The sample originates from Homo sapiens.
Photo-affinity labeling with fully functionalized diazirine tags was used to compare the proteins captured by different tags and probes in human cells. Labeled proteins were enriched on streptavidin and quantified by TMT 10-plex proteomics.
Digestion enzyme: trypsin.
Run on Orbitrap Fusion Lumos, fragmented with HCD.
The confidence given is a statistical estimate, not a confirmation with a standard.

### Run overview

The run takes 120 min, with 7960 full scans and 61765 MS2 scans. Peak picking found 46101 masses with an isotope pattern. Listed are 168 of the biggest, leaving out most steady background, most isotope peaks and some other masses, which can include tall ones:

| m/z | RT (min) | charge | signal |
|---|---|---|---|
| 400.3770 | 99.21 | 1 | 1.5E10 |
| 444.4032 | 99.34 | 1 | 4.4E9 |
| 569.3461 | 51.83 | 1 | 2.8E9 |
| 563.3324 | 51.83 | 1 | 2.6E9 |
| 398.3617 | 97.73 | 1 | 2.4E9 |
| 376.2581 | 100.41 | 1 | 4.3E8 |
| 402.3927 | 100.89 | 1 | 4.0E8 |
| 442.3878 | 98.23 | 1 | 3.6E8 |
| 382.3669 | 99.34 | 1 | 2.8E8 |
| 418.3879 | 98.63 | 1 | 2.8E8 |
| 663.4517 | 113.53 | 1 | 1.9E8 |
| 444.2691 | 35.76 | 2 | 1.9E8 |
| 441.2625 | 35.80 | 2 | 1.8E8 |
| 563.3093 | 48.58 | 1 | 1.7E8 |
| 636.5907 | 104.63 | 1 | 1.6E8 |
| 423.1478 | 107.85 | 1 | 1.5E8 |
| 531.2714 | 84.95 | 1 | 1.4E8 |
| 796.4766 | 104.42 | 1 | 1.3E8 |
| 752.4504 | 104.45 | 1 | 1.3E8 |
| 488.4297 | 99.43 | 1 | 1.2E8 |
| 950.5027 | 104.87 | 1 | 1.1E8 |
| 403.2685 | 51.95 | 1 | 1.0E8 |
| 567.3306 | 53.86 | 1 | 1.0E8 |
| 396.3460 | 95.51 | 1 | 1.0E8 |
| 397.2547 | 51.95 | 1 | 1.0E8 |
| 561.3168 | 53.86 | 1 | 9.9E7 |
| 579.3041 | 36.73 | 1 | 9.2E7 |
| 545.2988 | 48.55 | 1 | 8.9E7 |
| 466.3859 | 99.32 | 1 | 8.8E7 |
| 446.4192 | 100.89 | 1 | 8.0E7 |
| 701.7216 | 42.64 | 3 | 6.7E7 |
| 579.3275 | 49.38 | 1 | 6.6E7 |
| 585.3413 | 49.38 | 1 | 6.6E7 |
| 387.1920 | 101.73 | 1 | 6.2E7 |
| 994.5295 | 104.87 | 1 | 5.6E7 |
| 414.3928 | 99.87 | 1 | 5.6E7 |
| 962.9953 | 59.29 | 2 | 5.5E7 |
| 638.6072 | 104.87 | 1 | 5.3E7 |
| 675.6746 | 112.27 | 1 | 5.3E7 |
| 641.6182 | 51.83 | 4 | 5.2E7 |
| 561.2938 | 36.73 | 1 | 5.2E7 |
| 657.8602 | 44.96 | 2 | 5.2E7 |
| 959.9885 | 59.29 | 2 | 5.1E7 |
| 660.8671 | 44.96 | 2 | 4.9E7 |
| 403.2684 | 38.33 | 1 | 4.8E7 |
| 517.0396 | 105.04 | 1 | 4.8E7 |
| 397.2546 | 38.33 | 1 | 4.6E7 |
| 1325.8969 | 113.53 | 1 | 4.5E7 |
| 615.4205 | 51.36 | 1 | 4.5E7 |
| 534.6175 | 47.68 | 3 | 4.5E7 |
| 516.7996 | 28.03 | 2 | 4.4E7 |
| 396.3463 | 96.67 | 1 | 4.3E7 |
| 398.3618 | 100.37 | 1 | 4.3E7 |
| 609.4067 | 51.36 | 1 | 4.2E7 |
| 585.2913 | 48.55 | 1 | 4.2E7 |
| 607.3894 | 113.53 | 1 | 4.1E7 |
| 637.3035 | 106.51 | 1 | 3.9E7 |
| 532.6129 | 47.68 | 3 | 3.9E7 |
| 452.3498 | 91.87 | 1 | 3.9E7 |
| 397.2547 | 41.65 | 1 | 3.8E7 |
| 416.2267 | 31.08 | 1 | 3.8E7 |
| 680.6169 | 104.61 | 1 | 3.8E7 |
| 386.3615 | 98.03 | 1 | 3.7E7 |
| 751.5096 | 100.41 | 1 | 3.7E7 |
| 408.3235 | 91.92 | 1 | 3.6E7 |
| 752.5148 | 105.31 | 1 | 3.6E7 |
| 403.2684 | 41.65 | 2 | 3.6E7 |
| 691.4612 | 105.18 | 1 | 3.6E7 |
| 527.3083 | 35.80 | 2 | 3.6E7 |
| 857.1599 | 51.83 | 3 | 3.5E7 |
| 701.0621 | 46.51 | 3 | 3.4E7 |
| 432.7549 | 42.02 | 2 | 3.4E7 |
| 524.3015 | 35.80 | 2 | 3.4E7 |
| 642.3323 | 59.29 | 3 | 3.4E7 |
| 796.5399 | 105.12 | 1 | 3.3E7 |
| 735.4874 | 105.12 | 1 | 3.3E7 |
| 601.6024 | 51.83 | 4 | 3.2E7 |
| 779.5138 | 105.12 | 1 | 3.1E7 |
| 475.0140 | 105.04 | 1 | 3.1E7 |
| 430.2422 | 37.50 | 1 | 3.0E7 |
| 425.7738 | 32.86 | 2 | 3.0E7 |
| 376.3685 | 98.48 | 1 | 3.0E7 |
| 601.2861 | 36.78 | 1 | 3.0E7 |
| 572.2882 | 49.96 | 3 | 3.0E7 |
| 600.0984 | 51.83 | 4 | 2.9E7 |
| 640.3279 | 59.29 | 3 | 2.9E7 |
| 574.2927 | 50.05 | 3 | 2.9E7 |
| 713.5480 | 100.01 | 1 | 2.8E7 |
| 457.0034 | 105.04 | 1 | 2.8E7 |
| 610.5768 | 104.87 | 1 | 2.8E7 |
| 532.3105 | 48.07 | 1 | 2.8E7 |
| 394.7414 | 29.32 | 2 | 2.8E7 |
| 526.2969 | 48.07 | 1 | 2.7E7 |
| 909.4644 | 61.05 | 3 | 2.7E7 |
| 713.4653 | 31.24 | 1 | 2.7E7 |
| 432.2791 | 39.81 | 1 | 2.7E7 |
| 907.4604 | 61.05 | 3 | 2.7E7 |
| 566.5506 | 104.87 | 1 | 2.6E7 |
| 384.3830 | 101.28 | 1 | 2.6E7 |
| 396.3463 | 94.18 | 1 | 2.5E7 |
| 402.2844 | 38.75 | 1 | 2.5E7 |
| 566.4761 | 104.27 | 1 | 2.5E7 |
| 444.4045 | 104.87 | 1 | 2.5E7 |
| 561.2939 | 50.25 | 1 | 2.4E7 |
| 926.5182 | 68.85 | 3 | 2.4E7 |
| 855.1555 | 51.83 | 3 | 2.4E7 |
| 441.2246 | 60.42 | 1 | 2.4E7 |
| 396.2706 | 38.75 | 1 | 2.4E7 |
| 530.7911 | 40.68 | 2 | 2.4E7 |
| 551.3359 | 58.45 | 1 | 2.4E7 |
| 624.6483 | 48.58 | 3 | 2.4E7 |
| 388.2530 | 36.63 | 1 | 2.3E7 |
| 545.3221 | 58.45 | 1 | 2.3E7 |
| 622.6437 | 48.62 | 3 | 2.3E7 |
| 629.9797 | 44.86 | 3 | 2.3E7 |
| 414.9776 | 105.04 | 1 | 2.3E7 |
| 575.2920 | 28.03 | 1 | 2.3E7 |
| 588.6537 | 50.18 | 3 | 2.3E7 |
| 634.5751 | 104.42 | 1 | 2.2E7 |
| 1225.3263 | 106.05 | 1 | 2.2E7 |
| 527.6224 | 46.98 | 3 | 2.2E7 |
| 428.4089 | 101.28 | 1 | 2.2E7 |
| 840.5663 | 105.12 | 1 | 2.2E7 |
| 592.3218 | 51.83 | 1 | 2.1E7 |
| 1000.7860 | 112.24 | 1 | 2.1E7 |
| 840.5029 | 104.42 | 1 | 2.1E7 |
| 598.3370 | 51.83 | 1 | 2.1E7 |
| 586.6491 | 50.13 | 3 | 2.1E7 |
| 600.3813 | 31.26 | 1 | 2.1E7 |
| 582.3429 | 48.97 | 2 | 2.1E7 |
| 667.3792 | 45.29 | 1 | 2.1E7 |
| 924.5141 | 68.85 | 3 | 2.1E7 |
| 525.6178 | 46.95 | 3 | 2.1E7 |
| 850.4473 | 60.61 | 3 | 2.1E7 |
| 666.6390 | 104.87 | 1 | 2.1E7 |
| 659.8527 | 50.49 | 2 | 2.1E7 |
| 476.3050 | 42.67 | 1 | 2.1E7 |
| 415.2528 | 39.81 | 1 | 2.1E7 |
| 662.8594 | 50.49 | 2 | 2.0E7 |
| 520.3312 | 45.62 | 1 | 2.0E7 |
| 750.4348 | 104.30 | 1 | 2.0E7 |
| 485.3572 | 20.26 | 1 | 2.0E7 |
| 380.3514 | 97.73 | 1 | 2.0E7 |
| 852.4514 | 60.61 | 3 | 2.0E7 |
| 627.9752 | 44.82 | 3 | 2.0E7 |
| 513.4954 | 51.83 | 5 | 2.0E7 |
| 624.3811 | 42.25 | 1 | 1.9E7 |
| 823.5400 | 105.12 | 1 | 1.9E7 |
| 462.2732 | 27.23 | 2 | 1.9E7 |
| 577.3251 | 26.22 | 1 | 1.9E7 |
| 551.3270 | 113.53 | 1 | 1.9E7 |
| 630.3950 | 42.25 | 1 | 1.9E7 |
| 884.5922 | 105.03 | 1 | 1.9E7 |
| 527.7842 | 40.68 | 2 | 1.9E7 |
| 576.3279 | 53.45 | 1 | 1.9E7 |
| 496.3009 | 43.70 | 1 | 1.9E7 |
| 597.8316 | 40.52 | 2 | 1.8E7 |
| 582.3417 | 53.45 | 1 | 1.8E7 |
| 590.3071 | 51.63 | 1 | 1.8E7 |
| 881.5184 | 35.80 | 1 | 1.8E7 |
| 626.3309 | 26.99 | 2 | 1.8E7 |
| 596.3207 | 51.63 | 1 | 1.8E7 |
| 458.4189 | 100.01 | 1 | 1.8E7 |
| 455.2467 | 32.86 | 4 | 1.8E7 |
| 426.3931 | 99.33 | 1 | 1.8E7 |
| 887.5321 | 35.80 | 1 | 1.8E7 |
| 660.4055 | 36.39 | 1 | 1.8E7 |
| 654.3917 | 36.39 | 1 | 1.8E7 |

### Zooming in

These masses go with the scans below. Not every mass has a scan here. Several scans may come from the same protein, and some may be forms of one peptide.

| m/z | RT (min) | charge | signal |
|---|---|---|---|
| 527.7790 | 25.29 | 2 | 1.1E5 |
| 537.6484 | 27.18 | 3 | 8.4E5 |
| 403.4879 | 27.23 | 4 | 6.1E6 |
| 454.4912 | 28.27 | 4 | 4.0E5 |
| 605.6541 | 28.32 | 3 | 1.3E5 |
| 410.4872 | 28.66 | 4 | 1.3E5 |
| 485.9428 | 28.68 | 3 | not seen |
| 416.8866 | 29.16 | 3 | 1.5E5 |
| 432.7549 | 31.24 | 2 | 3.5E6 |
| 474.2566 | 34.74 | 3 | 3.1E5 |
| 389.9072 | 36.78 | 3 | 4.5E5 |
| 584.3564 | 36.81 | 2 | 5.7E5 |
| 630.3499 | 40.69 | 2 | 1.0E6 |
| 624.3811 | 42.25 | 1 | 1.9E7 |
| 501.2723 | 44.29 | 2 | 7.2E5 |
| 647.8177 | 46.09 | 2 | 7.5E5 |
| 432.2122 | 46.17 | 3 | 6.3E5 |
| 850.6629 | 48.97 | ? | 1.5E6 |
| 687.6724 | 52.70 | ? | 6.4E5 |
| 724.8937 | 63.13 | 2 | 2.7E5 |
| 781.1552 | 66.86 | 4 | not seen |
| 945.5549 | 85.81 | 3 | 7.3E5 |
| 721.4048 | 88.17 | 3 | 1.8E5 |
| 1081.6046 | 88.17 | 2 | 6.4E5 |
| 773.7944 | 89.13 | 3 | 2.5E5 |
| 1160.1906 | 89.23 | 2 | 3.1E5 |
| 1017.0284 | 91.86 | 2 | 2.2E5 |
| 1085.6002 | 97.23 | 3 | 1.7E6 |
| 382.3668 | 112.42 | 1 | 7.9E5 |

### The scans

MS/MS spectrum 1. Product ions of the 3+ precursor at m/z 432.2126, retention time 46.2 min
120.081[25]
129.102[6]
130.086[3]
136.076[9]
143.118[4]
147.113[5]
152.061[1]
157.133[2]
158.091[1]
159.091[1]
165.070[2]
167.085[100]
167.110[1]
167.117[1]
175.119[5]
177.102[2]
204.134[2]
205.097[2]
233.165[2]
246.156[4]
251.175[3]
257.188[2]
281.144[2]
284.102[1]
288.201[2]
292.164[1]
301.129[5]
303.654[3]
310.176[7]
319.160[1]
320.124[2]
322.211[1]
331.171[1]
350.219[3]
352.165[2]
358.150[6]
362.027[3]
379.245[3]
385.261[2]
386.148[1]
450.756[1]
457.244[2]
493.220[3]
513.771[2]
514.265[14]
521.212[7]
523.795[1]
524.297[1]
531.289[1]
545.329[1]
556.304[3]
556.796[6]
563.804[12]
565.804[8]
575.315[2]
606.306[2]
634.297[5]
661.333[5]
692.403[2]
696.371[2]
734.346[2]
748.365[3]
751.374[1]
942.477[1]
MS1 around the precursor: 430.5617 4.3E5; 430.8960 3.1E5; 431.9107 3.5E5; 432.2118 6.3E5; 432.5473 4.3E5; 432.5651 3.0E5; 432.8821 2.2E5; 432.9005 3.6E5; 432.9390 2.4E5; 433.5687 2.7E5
Leading candidate: YHGYIFGFYK
Match confidence: confident
Source protein: Beta-hexosaminidase subunit beta (HEXB, P07686)
Peak identities: y1 +K = 147.11; y2 +Y = 310.18; y3 +F = 457.24; y4 +G = 514.27; y5 +F = 661.33; y5++ = 331.17; b2 +YH = 301.13; b3 +G = 358.15; b4 +Y = 521.21; b5 +I = 634.30; y1-H2O = 129.10; y1-NH3 = 130.09; y2-H2O = 292.16; a4 = 493.22; a5 = 606.31; FGF internal = 352.17; imm F = 120.08; imm Y = 136.08

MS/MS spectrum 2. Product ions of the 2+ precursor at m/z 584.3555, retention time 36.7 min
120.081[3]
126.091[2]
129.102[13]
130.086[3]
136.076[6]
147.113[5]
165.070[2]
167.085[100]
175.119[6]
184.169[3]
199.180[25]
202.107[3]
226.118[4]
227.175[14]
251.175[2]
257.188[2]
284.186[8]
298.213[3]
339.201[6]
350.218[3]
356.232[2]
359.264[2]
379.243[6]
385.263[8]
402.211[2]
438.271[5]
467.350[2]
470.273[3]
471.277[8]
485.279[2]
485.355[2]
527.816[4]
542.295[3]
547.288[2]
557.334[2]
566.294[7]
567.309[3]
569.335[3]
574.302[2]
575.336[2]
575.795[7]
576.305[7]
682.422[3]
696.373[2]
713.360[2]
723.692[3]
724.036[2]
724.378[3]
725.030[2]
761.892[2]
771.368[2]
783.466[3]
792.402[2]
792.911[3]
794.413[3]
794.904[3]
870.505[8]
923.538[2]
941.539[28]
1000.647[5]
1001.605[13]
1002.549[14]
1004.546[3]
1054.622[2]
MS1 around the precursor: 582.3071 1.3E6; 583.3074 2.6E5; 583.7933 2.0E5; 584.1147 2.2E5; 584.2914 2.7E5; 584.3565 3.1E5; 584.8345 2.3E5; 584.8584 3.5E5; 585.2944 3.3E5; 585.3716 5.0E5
Leading candidate: LLASTLVHSVK
Match confidence: confident
Source protein: Bcl-2-associated transcription factor 1 (BCLAF1, Q9NYF8)
Peak identities: y1 +K = 147.11; y4 +HSV = 470.27; y5 +V = 569.34; y6 +L = 682.42; y7 +T = 783.47; y8 +S = 870.51; y9 +A = 941.54; y9++ = 471.28; y10 +L = 1054.62; y10++ = 527.82; b2 +LL = 227.18; b3 +A = 298.21; y1-H2O = 129.10; y1-NH3 = 130.09; y9-H2O = 923.54; a2 = 199.18; LVH internal = 350.22

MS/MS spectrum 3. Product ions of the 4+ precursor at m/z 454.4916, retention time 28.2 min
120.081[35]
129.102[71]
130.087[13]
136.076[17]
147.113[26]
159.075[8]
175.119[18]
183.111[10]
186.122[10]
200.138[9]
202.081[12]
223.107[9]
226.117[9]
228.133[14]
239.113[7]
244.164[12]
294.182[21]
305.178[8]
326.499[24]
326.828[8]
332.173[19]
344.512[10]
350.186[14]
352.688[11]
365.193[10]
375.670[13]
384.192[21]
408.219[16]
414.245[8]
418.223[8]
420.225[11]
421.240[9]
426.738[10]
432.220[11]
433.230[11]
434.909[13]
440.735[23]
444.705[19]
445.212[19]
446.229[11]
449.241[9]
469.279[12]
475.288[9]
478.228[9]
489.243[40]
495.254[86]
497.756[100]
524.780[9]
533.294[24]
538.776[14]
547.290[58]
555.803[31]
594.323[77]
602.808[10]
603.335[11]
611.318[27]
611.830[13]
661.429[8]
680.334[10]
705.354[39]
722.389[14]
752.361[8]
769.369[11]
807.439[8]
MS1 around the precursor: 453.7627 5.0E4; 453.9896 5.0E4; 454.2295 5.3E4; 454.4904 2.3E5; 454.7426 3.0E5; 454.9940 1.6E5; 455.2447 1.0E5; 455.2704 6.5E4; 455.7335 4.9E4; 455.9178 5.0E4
Leading candidate: KNKGDSHLNVQVSNFK
Match confidence: confident
Source protein: Protein LYRIC (MTDH, Q86UE4)
Peak identities: y1 +K = 147.11; y2 +F = 294.18; y3 +N = 408.22; y4 +S = 495.25; y5 +V = 594.32; y6 +Q = 722.39; b3++ +KNK = 186.12; b7++ = 384.19; b8++ +L = 440.74; b9++ +N = 497.76; b9+++ = 332.17; b10++ +V = 547.29; b10+++ = 365.19; b11++ +Q = 611.32; y1-H2O = 129.10; y1-NH3 = 130.09; y4-NH3 = 478.23; y6-NH3 = 705.35; y6-H2O++ = 352.69; b2-NH3 = 226.12; b8-NH3++ = 432.22; b9-NH3++ = 489.24; b10-NH3++ = 538.78; b11-NH3++ = 602.81; LN-CO internal = 200.14; SN internal = 202.08; LN internal = 228.13; imm F = 120.08

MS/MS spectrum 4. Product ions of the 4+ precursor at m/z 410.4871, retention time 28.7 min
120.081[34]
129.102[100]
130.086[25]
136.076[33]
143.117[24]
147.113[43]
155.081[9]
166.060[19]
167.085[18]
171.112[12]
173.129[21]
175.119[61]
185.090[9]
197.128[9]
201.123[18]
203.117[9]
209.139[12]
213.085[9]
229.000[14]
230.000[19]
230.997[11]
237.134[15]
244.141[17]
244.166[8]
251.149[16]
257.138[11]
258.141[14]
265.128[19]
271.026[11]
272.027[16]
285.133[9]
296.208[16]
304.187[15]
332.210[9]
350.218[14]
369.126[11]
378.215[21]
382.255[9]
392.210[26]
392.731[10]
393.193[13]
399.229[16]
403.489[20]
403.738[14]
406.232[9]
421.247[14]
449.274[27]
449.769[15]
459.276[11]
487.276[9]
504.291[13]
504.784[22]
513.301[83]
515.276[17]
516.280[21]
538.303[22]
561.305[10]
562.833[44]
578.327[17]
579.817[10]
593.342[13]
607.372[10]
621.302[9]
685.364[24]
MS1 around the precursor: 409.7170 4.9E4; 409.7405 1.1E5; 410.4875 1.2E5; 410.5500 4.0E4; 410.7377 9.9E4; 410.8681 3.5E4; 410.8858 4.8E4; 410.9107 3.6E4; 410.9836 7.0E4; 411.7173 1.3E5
Leading candidate: [Formyl]-HVLHVQLNRPNKR
Match confidence: likely
Source protein: Delta(3,5)-Delta(2,4)-dienoyl-CoA isomerase, mitochondrial (ECH1, Q13011), if the peptide is right
Peak identities: y1 +R = 175.12; y6++ = 392.73; y7++ +L = 449.27; y8++ +Q = 513.30; y9++ +V = 562.83; y10+++ +H = 421.25; b1 +[Formyl]-H = 166.06; b2 +V = 265.13; b3 +L = 378.22; b4 +H = 515.28; b4++ = 258.14; y8-NH3++ = 504.78; a2 = 237.13; a3 = 350.22; a4 = 487.28; prec-NH3++++ = 406.23

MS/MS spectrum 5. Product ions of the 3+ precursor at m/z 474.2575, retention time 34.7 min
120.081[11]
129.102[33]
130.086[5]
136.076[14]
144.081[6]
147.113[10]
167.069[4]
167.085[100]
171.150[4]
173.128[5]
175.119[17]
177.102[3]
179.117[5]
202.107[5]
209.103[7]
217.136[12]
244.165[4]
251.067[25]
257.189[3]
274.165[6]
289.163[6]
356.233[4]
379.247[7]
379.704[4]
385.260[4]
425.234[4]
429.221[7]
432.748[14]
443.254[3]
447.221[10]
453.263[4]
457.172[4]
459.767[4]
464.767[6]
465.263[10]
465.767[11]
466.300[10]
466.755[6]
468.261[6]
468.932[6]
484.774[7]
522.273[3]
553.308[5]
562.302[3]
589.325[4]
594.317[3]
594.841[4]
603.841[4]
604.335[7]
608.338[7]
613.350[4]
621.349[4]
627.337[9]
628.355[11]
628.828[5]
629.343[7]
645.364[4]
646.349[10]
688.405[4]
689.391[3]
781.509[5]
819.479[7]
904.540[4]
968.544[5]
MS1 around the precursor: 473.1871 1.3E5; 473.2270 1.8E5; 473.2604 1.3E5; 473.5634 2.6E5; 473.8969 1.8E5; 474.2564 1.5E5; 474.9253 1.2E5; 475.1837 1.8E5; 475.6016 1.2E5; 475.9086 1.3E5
Leading candidate: MLAHPLHVISM[Oxidation]R
Match confidence: probable
Source protein: Mitochondrial carrier homolog 1 (MTCH1, Q9NZJ7)
Peak identities: y1 +R = 175.12; y4 +ISM[Oxidation] = 522.27; y5 +V = 621.35; y6++ +H = 379.70; y8 +PL = 968.54; y8++ = 484.77; y9++ +H = 553.31; y11++ +LA = 645.36; y8-CH4SO = 904.54; a2 = 217.14; prec-H2O+++ = 468.26

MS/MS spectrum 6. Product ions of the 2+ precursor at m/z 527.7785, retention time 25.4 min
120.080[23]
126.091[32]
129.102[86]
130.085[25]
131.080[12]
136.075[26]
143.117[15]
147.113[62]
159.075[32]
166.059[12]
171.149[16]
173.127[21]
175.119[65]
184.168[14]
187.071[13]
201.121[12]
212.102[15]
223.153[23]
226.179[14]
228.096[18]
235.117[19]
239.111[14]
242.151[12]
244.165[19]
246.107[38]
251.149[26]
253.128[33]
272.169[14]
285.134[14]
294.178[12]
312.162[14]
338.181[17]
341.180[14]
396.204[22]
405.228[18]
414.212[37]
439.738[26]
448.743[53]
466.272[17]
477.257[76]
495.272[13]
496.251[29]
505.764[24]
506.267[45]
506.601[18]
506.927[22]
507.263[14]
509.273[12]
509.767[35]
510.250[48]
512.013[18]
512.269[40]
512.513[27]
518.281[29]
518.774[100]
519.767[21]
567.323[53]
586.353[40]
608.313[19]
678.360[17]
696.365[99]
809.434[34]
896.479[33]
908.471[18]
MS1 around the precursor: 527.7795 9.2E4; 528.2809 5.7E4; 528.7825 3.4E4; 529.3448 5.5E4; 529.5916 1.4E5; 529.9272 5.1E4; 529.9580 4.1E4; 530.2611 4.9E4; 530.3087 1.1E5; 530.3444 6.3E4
Leading candidate: TGSLETKYR
Match confidence: confident
Source protein: Non-selective voltage-gated ion channel VDAC1 (VDAC1, P21796)
Peak identities: y1 +R = 175.12; y2 +Y = 338.18; y3 +K = 466.27; y4 +T = 567.32; y5 +E = 696.37; y6++ +L = 405.23; y7 +S = 896.48; y7++ = 448.74; y8++ +G = 477.26; b2 +TG = 159.08; b3 +S = 246.11; y5-H2O = 678.36; y7-H2O++ = 439.74; b3-H2O = 228.10; b4-H2O = 341.18; a2 = 131.08; prec-H2O++ = 518.77; imm Y = 136.08

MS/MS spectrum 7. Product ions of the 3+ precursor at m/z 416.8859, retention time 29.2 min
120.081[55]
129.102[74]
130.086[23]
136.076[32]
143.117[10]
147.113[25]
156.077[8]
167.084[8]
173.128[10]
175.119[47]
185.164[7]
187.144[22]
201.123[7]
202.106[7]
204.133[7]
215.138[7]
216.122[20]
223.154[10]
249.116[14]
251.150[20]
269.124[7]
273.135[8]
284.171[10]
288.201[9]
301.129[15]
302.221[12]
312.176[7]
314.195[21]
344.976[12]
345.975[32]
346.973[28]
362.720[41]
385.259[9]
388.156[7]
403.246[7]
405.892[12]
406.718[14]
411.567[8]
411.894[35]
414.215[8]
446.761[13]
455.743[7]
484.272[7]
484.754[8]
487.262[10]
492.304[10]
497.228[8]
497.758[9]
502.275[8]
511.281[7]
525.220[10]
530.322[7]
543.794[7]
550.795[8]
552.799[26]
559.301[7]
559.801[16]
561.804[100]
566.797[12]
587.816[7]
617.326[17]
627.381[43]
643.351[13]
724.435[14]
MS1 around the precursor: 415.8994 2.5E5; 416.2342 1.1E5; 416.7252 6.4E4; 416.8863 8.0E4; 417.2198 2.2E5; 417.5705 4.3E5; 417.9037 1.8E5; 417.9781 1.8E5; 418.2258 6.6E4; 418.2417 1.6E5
Leading candidate: HYSHPPLLER
Match confidence: confident
Source protein: CAAX prenyl protease 1 homolog (ZMPSTE24, O75844)
Peak identities: y1 +R = 175.12; y5 = 627.38; y5++ = 314.20; y6 +P = 724.44; y6++ = 362.72; b2 +HY = 301.13; b3 +S = 388.16; b4 +H = 525.22; a2 = 273.14; a4 = 497.23; imm Y = 136.08

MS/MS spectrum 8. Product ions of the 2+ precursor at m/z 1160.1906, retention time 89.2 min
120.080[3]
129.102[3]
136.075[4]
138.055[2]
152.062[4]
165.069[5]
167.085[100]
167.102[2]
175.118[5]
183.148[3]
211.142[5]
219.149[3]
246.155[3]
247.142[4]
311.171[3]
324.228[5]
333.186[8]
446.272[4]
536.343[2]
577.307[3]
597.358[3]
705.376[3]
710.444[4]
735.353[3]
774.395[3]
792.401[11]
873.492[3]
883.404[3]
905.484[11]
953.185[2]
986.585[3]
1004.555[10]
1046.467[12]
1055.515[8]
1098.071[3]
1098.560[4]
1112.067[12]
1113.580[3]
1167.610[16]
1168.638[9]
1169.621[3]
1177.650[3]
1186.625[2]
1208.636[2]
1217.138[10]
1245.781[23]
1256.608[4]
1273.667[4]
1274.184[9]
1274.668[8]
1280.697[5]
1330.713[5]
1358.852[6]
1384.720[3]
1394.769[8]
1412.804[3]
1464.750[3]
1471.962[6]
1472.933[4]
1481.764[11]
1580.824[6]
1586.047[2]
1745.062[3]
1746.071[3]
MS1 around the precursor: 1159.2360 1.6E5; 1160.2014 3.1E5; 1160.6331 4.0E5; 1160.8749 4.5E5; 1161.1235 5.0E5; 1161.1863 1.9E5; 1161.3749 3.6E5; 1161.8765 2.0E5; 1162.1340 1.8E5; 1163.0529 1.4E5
Leading candidate: FVVTQC[Carbamidomethyl]ILLPVSSLLLYIIK
Match confidence: probable
Source protein: CAAX prenyl protease 1 homolog (ZMPSTE24, O75844)
Peak identities: y4 = 536.34; y11 = 1245.78; y12 +L = 1358.85; y13 +L = 1471.96; y15 +C[Carbamidomethyl]I = 1745.06; b2 +FV = 247.14; b6 = 735.35; y1-H2O = 129.10; a2 = 219.15; imm F = 120.08; imm Y = 136.08; y15 iso1 = 1746.07

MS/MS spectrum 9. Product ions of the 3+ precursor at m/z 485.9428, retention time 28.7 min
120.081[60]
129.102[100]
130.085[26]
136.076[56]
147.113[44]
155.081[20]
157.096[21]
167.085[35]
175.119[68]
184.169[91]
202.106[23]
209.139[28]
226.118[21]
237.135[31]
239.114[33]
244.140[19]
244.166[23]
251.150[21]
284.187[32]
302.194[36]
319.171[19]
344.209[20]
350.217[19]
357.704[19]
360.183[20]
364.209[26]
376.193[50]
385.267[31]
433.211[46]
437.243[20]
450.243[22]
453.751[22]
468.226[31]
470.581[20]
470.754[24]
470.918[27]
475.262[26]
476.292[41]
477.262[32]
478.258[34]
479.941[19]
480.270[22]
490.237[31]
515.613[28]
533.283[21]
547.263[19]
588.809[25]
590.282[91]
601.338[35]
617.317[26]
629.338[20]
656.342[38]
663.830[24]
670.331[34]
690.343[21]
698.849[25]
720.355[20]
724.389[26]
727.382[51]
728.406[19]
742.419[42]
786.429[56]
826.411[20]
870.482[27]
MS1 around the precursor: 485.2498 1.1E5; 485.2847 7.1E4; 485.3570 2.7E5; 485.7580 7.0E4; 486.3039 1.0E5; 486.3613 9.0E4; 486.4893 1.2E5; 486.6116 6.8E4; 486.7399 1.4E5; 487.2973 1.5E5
Leading candidate: HVLHVQLNRPN[Deamidated]K
Match confidence: likely
Other contenders: HVLHVQLN[Deamidated]RPNK, unlikely
Same sequence; the site is what is uncertain.
Source protein: Delta(3,5)-Delta(2,4)-dienoyl-CoA isomerase, mitochondrial (ECH1, Q13011)
Peak identities, taking the likeliest candidate: y1 +K = 147.11; y5 = 629.34; y6 +L = 742.42; y7 +Q = 870.48; b2 +HV = 237.14; b3 +L = 350.22; b4++ +H = 244.14; b6++ +VQ = 357.70; y1-H2O = 129.10; y1-NH3 = 130.09; a2 = 209.14; prec-H2O+++ = 479.94; prec-NH3+++ = 480.27; prec++ = 728.41

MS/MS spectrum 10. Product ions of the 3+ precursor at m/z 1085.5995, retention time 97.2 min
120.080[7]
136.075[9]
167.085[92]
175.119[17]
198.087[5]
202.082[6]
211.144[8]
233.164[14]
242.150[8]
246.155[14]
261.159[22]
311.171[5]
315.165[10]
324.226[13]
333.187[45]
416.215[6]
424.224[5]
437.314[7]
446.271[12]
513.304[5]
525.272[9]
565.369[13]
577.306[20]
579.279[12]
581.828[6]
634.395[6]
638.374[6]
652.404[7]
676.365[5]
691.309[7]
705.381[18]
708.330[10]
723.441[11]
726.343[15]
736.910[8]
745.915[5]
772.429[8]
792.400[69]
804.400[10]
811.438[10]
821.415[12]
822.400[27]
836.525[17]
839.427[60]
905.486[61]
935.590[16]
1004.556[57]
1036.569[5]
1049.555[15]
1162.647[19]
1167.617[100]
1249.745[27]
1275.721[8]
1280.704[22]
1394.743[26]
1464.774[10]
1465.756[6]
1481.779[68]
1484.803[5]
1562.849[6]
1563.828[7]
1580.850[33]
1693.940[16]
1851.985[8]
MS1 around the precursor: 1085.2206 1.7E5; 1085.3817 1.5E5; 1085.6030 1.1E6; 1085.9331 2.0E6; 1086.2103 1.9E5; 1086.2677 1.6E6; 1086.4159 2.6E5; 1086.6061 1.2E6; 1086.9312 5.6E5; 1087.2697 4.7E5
Leading candidate: LFYTSNIPIILQSALVSNLYVISQMLSAR
Match confidence: confident
Source protein: Protein transport protein Sec61 subunit alpha isoform 1 (SEC61A1, P61619)
Peak identities: y1 +R = 175.12; y2 +A = 246.16; y3 +S = 333.19; y4 +L = 446.27; y5 +M = 577.31; y7 +SQ = 792.40; y8 +I = 905.49; y9 +V = 1004.56; y10 +Y = 1167.62; y11 +L = 1280.70; y12 +N = 1394.74; y13 +S = 1481.78; y14 +V = 1580.85; y15 +L = 1693.94; y17 +SA = 1851.99; b2 +LF = 261.16; b3 +Y = 424.22; b4 +T = 525.27; b6 +SN = 726.34; b7 +I = 839.43; b9 +PI = 1049.56; b10 +I = 1162.65; b11 +L = 1275.72; y14-H2O = 1562.85; y14-NH3 = 1563.83; b6-H2O = 708.33; b7-H2O = 821.42; b7-NH3 = 822.40; a2 = 233.16; a7 = 811.44; SN internal = 202.08; IP internal = 211.14; LQ internal = 242.15; SNI internal = 315.17; IPI internal = 324.23; TSNI internal = 416.22; IPII internal = 437.31; PIILQ internal = 565.37; PIILQS internal = 652.40; imm F = 120.08; imm Y = 136.08

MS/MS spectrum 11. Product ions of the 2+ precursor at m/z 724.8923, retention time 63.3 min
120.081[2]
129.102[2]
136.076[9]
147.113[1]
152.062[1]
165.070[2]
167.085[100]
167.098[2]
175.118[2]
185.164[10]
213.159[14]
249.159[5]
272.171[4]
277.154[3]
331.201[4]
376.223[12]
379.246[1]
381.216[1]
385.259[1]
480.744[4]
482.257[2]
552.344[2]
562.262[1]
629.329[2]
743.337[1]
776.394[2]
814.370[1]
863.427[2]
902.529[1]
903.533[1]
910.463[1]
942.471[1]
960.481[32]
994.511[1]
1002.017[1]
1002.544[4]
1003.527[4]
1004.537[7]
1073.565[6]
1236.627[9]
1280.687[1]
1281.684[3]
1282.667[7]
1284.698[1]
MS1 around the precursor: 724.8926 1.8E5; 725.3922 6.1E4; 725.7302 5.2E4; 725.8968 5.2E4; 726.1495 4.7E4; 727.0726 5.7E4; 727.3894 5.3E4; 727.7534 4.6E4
Leading candidate: VLYLPSFFTYAK
Match confidence: confident
Source protein: Mitochondrial carrier homolog 1 (MTCH1, Q9NZJ7)
Peak identities: y1 +K = 147.11; y3 +YA = 381.22; y4 +T = 482.26; y5 +F = 629.33; y6 +F = 776.39; y7 +S = 863.43; y8 +P = 960.48; y8++ = 480.74; y9 +L = 1073.57; y10 +Y = 1236.63; b2 +VL = 213.16; b3 +Y = 376.22; y1-H2O = 129.10; y8-H2O = 942.47; a2 = 185.16; PSFFTY internal = 743.34; imm F = 120.08; imm Y = 136.08

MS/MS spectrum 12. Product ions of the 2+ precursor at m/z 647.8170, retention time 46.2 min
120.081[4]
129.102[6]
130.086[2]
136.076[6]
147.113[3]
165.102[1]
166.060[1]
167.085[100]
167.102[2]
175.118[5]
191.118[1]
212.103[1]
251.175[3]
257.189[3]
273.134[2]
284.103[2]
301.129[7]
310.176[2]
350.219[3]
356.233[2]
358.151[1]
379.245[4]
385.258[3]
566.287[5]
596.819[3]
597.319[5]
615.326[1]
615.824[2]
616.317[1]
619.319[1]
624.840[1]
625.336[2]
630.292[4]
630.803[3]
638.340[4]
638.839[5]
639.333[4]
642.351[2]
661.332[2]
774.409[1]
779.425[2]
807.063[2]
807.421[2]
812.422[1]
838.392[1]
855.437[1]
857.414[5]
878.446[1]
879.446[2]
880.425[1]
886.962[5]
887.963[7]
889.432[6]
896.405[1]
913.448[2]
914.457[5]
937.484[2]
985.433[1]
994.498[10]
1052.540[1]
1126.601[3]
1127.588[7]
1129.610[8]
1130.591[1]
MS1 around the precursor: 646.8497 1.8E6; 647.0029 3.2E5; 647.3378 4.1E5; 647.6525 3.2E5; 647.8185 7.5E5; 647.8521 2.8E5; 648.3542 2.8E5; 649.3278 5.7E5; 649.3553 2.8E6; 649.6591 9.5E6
The same neutral mass as scan 1, in a different charge state and at about the same time. The peaks in common include that scan's b2, b3, y1, y2 and y5.
Leading candidate: YHGYIFGFYK
Match confidence: confident
Source protein: Beta-hexosaminidase subunit beta (HEXB, P07686)
Peak identities: y1 +K = 147.11; y2 +Y = 310.18; y5 +FGF = 661.33; y6 +I = 774.41; y7 +Y = 937.48; y8 +G = 994.50; y9++ +H = 566.29; b2 +YH = 301.13; b3 +G = 358.15; b7 = 838.39; y1-H2O = 129.10; y1-NH3 = 130.09; a2 = 273.13; imm F = 120.08; imm Y = 136.08

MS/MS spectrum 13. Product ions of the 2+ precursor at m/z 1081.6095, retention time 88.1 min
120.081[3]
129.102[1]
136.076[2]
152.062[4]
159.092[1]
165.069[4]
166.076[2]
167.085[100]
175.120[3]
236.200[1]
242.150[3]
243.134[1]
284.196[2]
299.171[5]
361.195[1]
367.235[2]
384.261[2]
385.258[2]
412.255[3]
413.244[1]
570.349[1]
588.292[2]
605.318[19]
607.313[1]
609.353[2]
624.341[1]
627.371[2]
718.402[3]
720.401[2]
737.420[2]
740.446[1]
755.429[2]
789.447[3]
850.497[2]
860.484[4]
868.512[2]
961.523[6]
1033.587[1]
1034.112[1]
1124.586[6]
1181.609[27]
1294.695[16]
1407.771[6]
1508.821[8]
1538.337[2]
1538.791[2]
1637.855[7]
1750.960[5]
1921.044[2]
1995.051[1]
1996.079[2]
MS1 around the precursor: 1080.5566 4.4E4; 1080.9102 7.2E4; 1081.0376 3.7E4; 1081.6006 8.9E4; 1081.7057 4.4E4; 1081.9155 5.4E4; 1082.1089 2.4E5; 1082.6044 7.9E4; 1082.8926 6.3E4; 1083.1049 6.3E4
Leading candidate: LQGLLETLLGYTAAIPFWR
Match confidence: probable
Source protein: Protein tweety homolog 3 (TTYH3, Q9C0H2)
Peak identities: y1 +R = 175.12; y2 +W = 361.20; y4 +PF = 605.32; y5 +I = 718.40; y6 +A = 789.45; y7 +A = 860.48; y8 +T = 961.52; y9 +Y = 1124.59; y10 +G = 1181.61; y11 +L = 1294.70; y12 +L = 1407.77; y13 +T = 1508.82; y14 +E = 1637.86; y15 +L = 1750.96; y17 +GL = 1921.04; b2 +LQ = 242.15; b3 +G = 299.17; b4 +L = 412.26; b7 +LET = 755.43; b8 +L = 868.51; y4-NH3 = 588.29; b7-H2O = 737.42; b8-H2O = 850.50; a4 = 384.26; LE internal = 243.13; GLL internal = 284.20; imm F = 120.08; imm Y = 136.08; imm W = 159.09

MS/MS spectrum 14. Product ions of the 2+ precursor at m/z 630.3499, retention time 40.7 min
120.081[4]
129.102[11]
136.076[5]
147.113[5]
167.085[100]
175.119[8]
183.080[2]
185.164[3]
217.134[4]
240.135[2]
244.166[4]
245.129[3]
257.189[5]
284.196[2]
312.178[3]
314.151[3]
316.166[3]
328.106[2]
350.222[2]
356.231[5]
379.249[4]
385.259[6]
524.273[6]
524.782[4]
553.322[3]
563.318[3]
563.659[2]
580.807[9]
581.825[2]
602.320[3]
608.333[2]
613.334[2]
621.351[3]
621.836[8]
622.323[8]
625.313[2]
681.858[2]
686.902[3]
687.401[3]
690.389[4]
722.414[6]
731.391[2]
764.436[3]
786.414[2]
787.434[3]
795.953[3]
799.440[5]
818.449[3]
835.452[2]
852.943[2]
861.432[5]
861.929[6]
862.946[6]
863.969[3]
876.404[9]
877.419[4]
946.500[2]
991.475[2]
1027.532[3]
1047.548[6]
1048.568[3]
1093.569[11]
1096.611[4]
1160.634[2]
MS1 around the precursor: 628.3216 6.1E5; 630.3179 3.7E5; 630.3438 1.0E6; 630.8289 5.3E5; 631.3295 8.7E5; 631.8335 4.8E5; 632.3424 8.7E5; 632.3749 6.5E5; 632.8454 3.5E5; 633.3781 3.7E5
Leading candidate: VITQQHQIHR
Match confidence: confident
Source protein: Nuclear receptor coactivator 5 (NCOA5, Q9HCD5)
Peak identities: y1 +R = 175.12; y2 +H = 312.18; y4 +QI = 553.32; y5 +H = 690.39; y6 +Q = 818.45; y7 +Q = 946.50; y8 +T = 1047.55; y8++ = 524.27; y9 +I = 1160.63; b7 = 835.45; a2 = 185.16; prec-H2O++ = 621.35; prec-NH3++ = 621.84

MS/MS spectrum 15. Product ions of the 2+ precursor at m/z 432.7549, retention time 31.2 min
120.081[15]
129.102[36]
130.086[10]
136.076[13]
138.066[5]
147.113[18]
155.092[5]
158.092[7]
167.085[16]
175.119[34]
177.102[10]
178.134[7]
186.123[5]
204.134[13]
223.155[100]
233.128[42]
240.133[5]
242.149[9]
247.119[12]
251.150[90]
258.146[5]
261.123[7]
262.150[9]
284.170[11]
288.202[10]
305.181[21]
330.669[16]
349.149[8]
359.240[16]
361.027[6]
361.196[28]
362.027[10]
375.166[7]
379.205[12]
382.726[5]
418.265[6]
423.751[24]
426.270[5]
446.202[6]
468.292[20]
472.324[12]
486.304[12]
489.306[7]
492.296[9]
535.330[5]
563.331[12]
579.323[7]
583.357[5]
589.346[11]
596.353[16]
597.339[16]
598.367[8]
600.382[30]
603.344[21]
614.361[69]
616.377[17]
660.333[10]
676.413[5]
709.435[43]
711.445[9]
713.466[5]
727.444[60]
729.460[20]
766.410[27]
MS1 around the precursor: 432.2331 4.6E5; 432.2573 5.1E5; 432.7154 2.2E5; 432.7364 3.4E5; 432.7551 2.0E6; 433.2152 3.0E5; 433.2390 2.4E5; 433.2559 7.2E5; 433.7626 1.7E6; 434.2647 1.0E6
Leading candidate: HLQPITR
Match confidence: confident
Source protein: U5 small nuclear ribonucleoprotein 200 kDa helicase (SNRNP200, O75643)
Peak identities: y1 +R = 175.12; y4 +PIT = 486.30; y5 +Q = 614.36; y6 +L = 727.44; b2 +HL = 251.15; b3 +Q = 379.21; b5 +PI = 589.35; y1-NH3 = 158.09; y4-H2O = 468.29; y5-H2O = 596.35; y5-NH3 = 597.34; y6-H2O = 709.44; b3-H2O = 361.20; a2 = 223.16; prec-H2O++ = 423.75; LQ internal = 242.15

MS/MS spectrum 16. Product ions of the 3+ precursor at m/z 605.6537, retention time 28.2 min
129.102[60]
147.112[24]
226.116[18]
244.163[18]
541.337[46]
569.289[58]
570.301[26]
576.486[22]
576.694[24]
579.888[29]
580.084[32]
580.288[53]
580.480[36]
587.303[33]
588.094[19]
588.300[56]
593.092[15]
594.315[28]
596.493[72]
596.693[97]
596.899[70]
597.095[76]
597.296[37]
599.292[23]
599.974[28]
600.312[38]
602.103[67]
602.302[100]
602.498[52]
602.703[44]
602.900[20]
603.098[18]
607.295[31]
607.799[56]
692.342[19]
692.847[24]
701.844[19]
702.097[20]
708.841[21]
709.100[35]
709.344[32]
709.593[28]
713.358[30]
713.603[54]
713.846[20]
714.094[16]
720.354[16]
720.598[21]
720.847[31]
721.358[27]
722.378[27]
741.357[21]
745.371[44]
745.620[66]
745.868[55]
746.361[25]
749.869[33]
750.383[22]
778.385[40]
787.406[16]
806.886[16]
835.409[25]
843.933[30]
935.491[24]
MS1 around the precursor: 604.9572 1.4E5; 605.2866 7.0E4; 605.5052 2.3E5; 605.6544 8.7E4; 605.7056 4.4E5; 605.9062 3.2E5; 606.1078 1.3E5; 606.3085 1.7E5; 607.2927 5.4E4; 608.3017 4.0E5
Same neutral mass as scan 3, at another charge and at about the same time. The peaks in common include that scan's y1, y5 and y6.
Leading candidate: KNKGDSHLNVQVSNFK
Match confidence: probable
Source protein: Protein LYRIC (MTDH, Q86UE4)
Peak identities: y1 +K = 147.11; y5 = 594.32; y6 +Q = 722.38; y8 +NV = 935.49; y15++ = 843.93; y1-H2O = 129.10; y13-H2O++ = 713.85; y14-NH3++ = 778.39; y15-NH3++ = 835.41; b2-NH3 = 226.12; prec-NH3+++ = 599.97; prec-NH3+++ iso1 = 600.31

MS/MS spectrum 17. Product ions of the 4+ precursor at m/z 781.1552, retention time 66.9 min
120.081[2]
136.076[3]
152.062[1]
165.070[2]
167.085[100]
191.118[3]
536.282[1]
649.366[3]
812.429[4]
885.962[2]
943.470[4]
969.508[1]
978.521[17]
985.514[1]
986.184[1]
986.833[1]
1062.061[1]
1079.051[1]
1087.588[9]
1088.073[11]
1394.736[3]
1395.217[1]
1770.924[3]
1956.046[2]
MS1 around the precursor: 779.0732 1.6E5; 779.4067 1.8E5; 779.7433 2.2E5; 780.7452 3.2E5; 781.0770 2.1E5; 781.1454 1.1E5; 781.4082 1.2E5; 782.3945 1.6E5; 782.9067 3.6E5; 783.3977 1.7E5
Leading candidate: HGLEVIYMIELIDKYCVQQLKELESK
Match confidence: possible
Source protein: Putative heat shock protein HSP 90-alpha A5 (HSP90AA5P, Q58FG0), if the peptide is right
Peak identities: b5 = 536.28; b6 +I = 649.37; b7 +Y = 812.43; b8 +M = 943.47; imm Y = 136.08

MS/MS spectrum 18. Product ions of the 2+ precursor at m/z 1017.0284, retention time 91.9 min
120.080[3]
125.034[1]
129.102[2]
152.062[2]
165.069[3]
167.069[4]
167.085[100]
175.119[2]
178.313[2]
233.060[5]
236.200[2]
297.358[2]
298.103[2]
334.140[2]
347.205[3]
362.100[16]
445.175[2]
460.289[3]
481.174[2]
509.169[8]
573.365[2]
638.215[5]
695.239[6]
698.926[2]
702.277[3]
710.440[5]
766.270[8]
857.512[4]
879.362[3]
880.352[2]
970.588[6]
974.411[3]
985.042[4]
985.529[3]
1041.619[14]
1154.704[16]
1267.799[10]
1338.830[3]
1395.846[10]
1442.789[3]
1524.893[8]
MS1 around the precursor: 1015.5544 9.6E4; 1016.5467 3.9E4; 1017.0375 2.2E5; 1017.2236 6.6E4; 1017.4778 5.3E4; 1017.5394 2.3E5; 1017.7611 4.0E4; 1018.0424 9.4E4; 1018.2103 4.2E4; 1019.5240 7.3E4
Leading candidate: [Formyl]-GM[Oxidation]EFEGAIIALFHLLATR
Match confidence: probable
Source protein: Protein transport protein Sec61 subunit alpha isoform 1 (SEC61A1, P61619)
Peak identities: y1 +R = 175.12; y3 +AT = 347.21; y4 +L = 460.29; y5 +L = 573.37; y6 +H = 710.44; y7 +F = 857.51; y8 +L = 970.59; y9 +A = 1041.62; y10 +I = 1154.70; y11 +I = 1267.80; y12 +A = 1338.83; y13 +G = 1395.85; y14 +E = 1524.89; b2 +[Formyl]-GM[Oxidation] = 233.06; b3 +E = 362.10; b4 +F = 509.17; b5 +E = 638.22; b6 +G = 695.24; b7 +A = 766.27; b8 +I = 879.36; b3-CH4SO = 298.10; b4-CH4SO = 445.18; b7-CH4SO = 702.28; b9-H2O = 974.41; a4 = 481.17; FEG internal = 334.14; imm F = 120.08

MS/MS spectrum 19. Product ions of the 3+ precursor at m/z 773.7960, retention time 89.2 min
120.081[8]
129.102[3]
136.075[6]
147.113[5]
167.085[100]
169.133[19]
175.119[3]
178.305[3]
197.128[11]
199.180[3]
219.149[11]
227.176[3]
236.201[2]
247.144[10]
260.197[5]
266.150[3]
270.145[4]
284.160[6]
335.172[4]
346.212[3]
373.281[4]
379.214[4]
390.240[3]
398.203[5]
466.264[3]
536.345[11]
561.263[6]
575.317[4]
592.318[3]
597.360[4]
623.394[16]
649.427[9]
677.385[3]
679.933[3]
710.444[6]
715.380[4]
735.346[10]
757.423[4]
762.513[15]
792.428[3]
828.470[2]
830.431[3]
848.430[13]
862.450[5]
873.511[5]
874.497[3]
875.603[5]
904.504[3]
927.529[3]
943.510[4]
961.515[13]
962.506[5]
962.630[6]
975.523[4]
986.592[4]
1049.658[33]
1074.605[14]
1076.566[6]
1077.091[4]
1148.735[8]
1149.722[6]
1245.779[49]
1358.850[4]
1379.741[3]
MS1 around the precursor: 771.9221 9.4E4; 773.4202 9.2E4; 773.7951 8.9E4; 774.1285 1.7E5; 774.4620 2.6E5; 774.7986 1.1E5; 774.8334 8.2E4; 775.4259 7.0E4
Same neutral mass as scan 8, in a different charge state and at about the same time. The peaks in common include scan 8's b2, b6, y4, y11 and y12.
Leading candidate: FVVTQC[Carbamidomethyl]ILLPVSSLLLYIIK
Match confidence: confident
Source protein: CAAX prenyl protease 1 homolog (ZMPSTE24, O75844)
Peak identities: y1 +K = 147.11; y2 +I = 260.20; y3 +I = 373.28; y4 +Y = 536.35; y5 +L = 649.43; y6 +L = 762.51; y7 +L = 875.60; y8 +S = 962.63; y9 +S = 1049.66; y10 +V = 1148.74; y11 +P = 1245.78; y11++ = 623.39; y12 +L = 1358.85; y12++ = 679.93; b2 +FV = 247.14; b3 +V = 346.21; b5 +TQ = 575.32; b6 +C[Carbamidomethyl] = 735.35; b7 +I = 848.43; b8 +L = 961.52; b9 +L = 1074.61; y1-H2O = 129.10; b7-H2O = 830.43; b8-H2O = 943.51; a2 = 219.15; PV-CO internal = 169.13; PV internal = 197.13; IL-CO internal = 199.18; IL internal = 227.18; PVS-H2O internal = 266.15; PVS internal = 284.16; LLY internal = 390.24; PVSSLL internal = 597.36; imm F = 120.08; imm Y = 136.08

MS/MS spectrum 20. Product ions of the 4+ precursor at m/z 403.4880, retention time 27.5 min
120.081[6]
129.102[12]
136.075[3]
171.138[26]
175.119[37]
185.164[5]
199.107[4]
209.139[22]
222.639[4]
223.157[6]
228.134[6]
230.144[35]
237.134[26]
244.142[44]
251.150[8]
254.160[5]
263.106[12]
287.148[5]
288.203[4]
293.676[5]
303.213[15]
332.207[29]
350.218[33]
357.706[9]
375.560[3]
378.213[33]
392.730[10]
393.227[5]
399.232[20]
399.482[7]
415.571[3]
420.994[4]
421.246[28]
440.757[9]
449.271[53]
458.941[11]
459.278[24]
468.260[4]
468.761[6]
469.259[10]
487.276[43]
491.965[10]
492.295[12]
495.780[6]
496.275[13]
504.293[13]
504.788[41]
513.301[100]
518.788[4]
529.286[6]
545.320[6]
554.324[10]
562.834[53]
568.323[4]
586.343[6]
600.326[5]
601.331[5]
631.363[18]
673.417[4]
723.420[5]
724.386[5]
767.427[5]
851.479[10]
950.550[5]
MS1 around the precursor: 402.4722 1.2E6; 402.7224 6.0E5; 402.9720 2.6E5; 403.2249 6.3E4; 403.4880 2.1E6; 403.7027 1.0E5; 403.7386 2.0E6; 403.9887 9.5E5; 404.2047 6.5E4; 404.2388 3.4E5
Leading candidate: HVLHVQLNRPNKR
Match confidence: confident
Source protein: Delta(3,5)-Delta(2,4)-dienoyl-CoA isomerase, mitochondrial (ECH1, Q13011)
Peak identities: y1 +R = 175.12; y2 +K = 303.21; y6++ = 392.73; y7++ +L = 449.27; y8++ +Q = 513.30; y9++ +V = 562.83; y9+++ = 375.56; y10++ +H = 631.36; y10+++ = 421.25; y11+++ +L = 458.94; y12+++ +V = 491.97; b2 +HV = 237.13; b3 +L = 350.22; b4 +H = 487.28; b4++ = 244.14; b5 +V = 586.34; b5++ = 293.68; b6++ +Q = 357.71; y6-NH3 = 767.43; y7-NH3++ = 440.76; y8-NH3++ = 504.79; y9-NH3++ = 554.32; b3-H2O = 332.21; a2 = 209.14; a4 = 459.28; prec-NH3++++ = 399.23; LH-CO internal = 223.16; VQ internal = 228.13; LH internal = 251.15; RP internal = 254.16; prec-NH3++++ iso1 = 399.48; y12+++ iso1 = 492.30

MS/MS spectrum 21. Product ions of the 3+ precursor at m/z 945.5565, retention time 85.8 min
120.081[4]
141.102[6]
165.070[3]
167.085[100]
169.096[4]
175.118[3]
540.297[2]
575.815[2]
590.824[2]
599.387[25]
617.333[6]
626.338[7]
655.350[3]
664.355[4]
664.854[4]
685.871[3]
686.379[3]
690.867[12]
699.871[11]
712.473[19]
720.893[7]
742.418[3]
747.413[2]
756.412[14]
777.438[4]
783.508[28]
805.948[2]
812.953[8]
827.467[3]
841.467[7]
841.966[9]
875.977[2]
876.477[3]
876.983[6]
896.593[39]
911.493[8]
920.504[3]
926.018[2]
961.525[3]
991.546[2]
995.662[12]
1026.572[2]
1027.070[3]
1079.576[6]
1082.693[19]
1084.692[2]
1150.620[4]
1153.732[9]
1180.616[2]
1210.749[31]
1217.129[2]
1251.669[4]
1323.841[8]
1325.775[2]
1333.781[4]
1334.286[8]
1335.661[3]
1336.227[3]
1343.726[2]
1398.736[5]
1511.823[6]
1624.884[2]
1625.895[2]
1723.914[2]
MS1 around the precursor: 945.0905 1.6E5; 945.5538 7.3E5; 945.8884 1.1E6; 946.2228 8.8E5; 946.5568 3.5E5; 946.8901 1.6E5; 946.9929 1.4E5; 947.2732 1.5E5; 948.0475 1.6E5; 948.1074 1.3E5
Leading candidate: APPGSEARLSLATFLLGASVLALPLLTR
Match confidence: confident
Source protein: Protein-S-isoprenylcysteine O-methyltransferase (ICMT, O60725)
Peak identities: y1 +R = 175.12; y5 = 599.39; y6 +L = 712.47; y7 +A = 783.51; y8 +L = 896.59; y9 +V = 995.66; y10 +S = 1082.69; y11 +A = 1153.73; y12 +G = 1210.75; y13 +L = 1323.84; y26++ = 1333.78; b2 +AP = 169.10; b11 = 1079.58; b11++ = 540.30; b12 +A = 1150.62; b12++ = 575.82; b13 +T = 1251.67; b13++ = 626.34; b14 +F = 1398.74; b14++ = 699.87; b15 +L = 1511.82; b15++ = 756.41; b16++ +L = 812.95; b17++ +G = 841.47; b18++ +A = 876.98; b19++ +S = 920.50; b21++ +VL = 1026.57; b13-H2O++ = 617.33; b14-H2O++ = 690.87; b15-H2O++ = 747.41; b19-H2O++ = 911.49; b20-NH3++ = 961.53; a2 = 141.10; imm F = 120.08; b17++ iso1 = 841.97; b21++ iso1 = 1027.07; y26++ iso1 = 1334.29

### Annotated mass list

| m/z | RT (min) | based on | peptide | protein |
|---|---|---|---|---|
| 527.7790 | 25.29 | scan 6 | TGSLETKYR | VDAC1 |
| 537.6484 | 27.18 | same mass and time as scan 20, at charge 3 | HVLHVQLNRPNKR | ECH1 |
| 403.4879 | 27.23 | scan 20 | HVLHVQLNRPNKR | ECH1 |
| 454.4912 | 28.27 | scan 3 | KNKGDSHLNVQVSNFK | MTDH |
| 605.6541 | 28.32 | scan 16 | KNKGDSHLNVQVSNFK | MTDH |
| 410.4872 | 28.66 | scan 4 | [Formyl]-HVLHVQLNRPNKR (uncertain) | ECH1, if the peptide is right |
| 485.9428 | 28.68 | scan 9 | HVLHVQLNRPN[Deamidated]K (site uncertain) | ECH1 |
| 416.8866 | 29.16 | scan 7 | HYSHPPLLER | ZMPSTE24 |
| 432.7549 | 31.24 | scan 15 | HLQPITR | SNRNP200 |
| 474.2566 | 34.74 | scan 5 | MLAHPLHVISM[Oxidation]R | MTCH1 |
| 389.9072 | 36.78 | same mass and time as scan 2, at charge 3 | LLASTLVHSVK | BCLAF1 |
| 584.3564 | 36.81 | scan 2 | LLASTLVHSVK | BCLAF1 |
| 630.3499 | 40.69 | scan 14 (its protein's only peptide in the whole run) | VITQQHQIHR | NCOA5 (rests on one peptide) |
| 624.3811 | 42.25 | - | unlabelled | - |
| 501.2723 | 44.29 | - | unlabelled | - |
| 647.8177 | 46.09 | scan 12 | YHGYIFGFYK | HEXB |
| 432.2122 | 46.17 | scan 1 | YHGYIFGFYK | HEXB |
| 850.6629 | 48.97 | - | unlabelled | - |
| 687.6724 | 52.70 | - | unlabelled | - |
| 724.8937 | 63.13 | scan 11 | VLYLPSFFTYAK | MTCH1 |
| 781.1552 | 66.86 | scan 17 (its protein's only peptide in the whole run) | HGLEVIYMIELIDKYCVQQLKELESK (uncertain) | HSP90AA5P, if the peptide is right (rests on one peptide) |
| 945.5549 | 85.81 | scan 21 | APPGSEARLSLATFLLGASVLALPLLTR | ICMT |
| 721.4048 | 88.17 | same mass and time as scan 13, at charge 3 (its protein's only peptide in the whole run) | LQGLLETLLGYTAAIPFWR | TTYH3 (rests on one peptide) |
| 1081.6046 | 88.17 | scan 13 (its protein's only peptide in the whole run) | LQGLLETLLGYTAAIPFWR | TTYH3 (rests on one peptide) |
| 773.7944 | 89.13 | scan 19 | FVVTQC[Carbamidomethyl]ILLPVSSLLLYIIK | ZMPSTE24 |
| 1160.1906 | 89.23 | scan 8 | FVVTQC[Carbamidomethyl]ILLPVSSLLLYIIK | ZMPSTE24 |
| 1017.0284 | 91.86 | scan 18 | [Formyl]-GM[Oxidation]EFEGAIIALFHLLATR | SEC61A1 |
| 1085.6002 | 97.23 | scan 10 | LFYTSNIPIILQSALVSNLYVISQMLSAR | SEC61A1 |
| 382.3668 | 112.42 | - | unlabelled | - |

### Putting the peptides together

- Scans 5 and 11: 2 peptides of Mitochondrial carrier homolog 1 (MTCH1, Q9NZJ7). These scans cover residues 126-137 and 210-221 of its 389 residues.
- Scans 7, 8 and 19: 2 peptides of CAAX prenyl protease 1 homolog (ZMPSTE24, O75844). These scans cover residues 171-190 and 456-465 of its 475 residues.
- Scans 9 and 20: 2 peptides of Delta(3,5)-Delta(2,4)-dienoyl-CoA isomerase, mitochondrial (ECH1, Q13011). These scans cover residues 66-78 of its 328 residues. Scan 4 may belong here too.
- Scans 10 and 18: 2 peptides of Protein transport protein Sec61 subunit alpha isoform 1 (SEC61A1, P61619). These scans cover residues 206-223 and 283-311 of its 476 residues.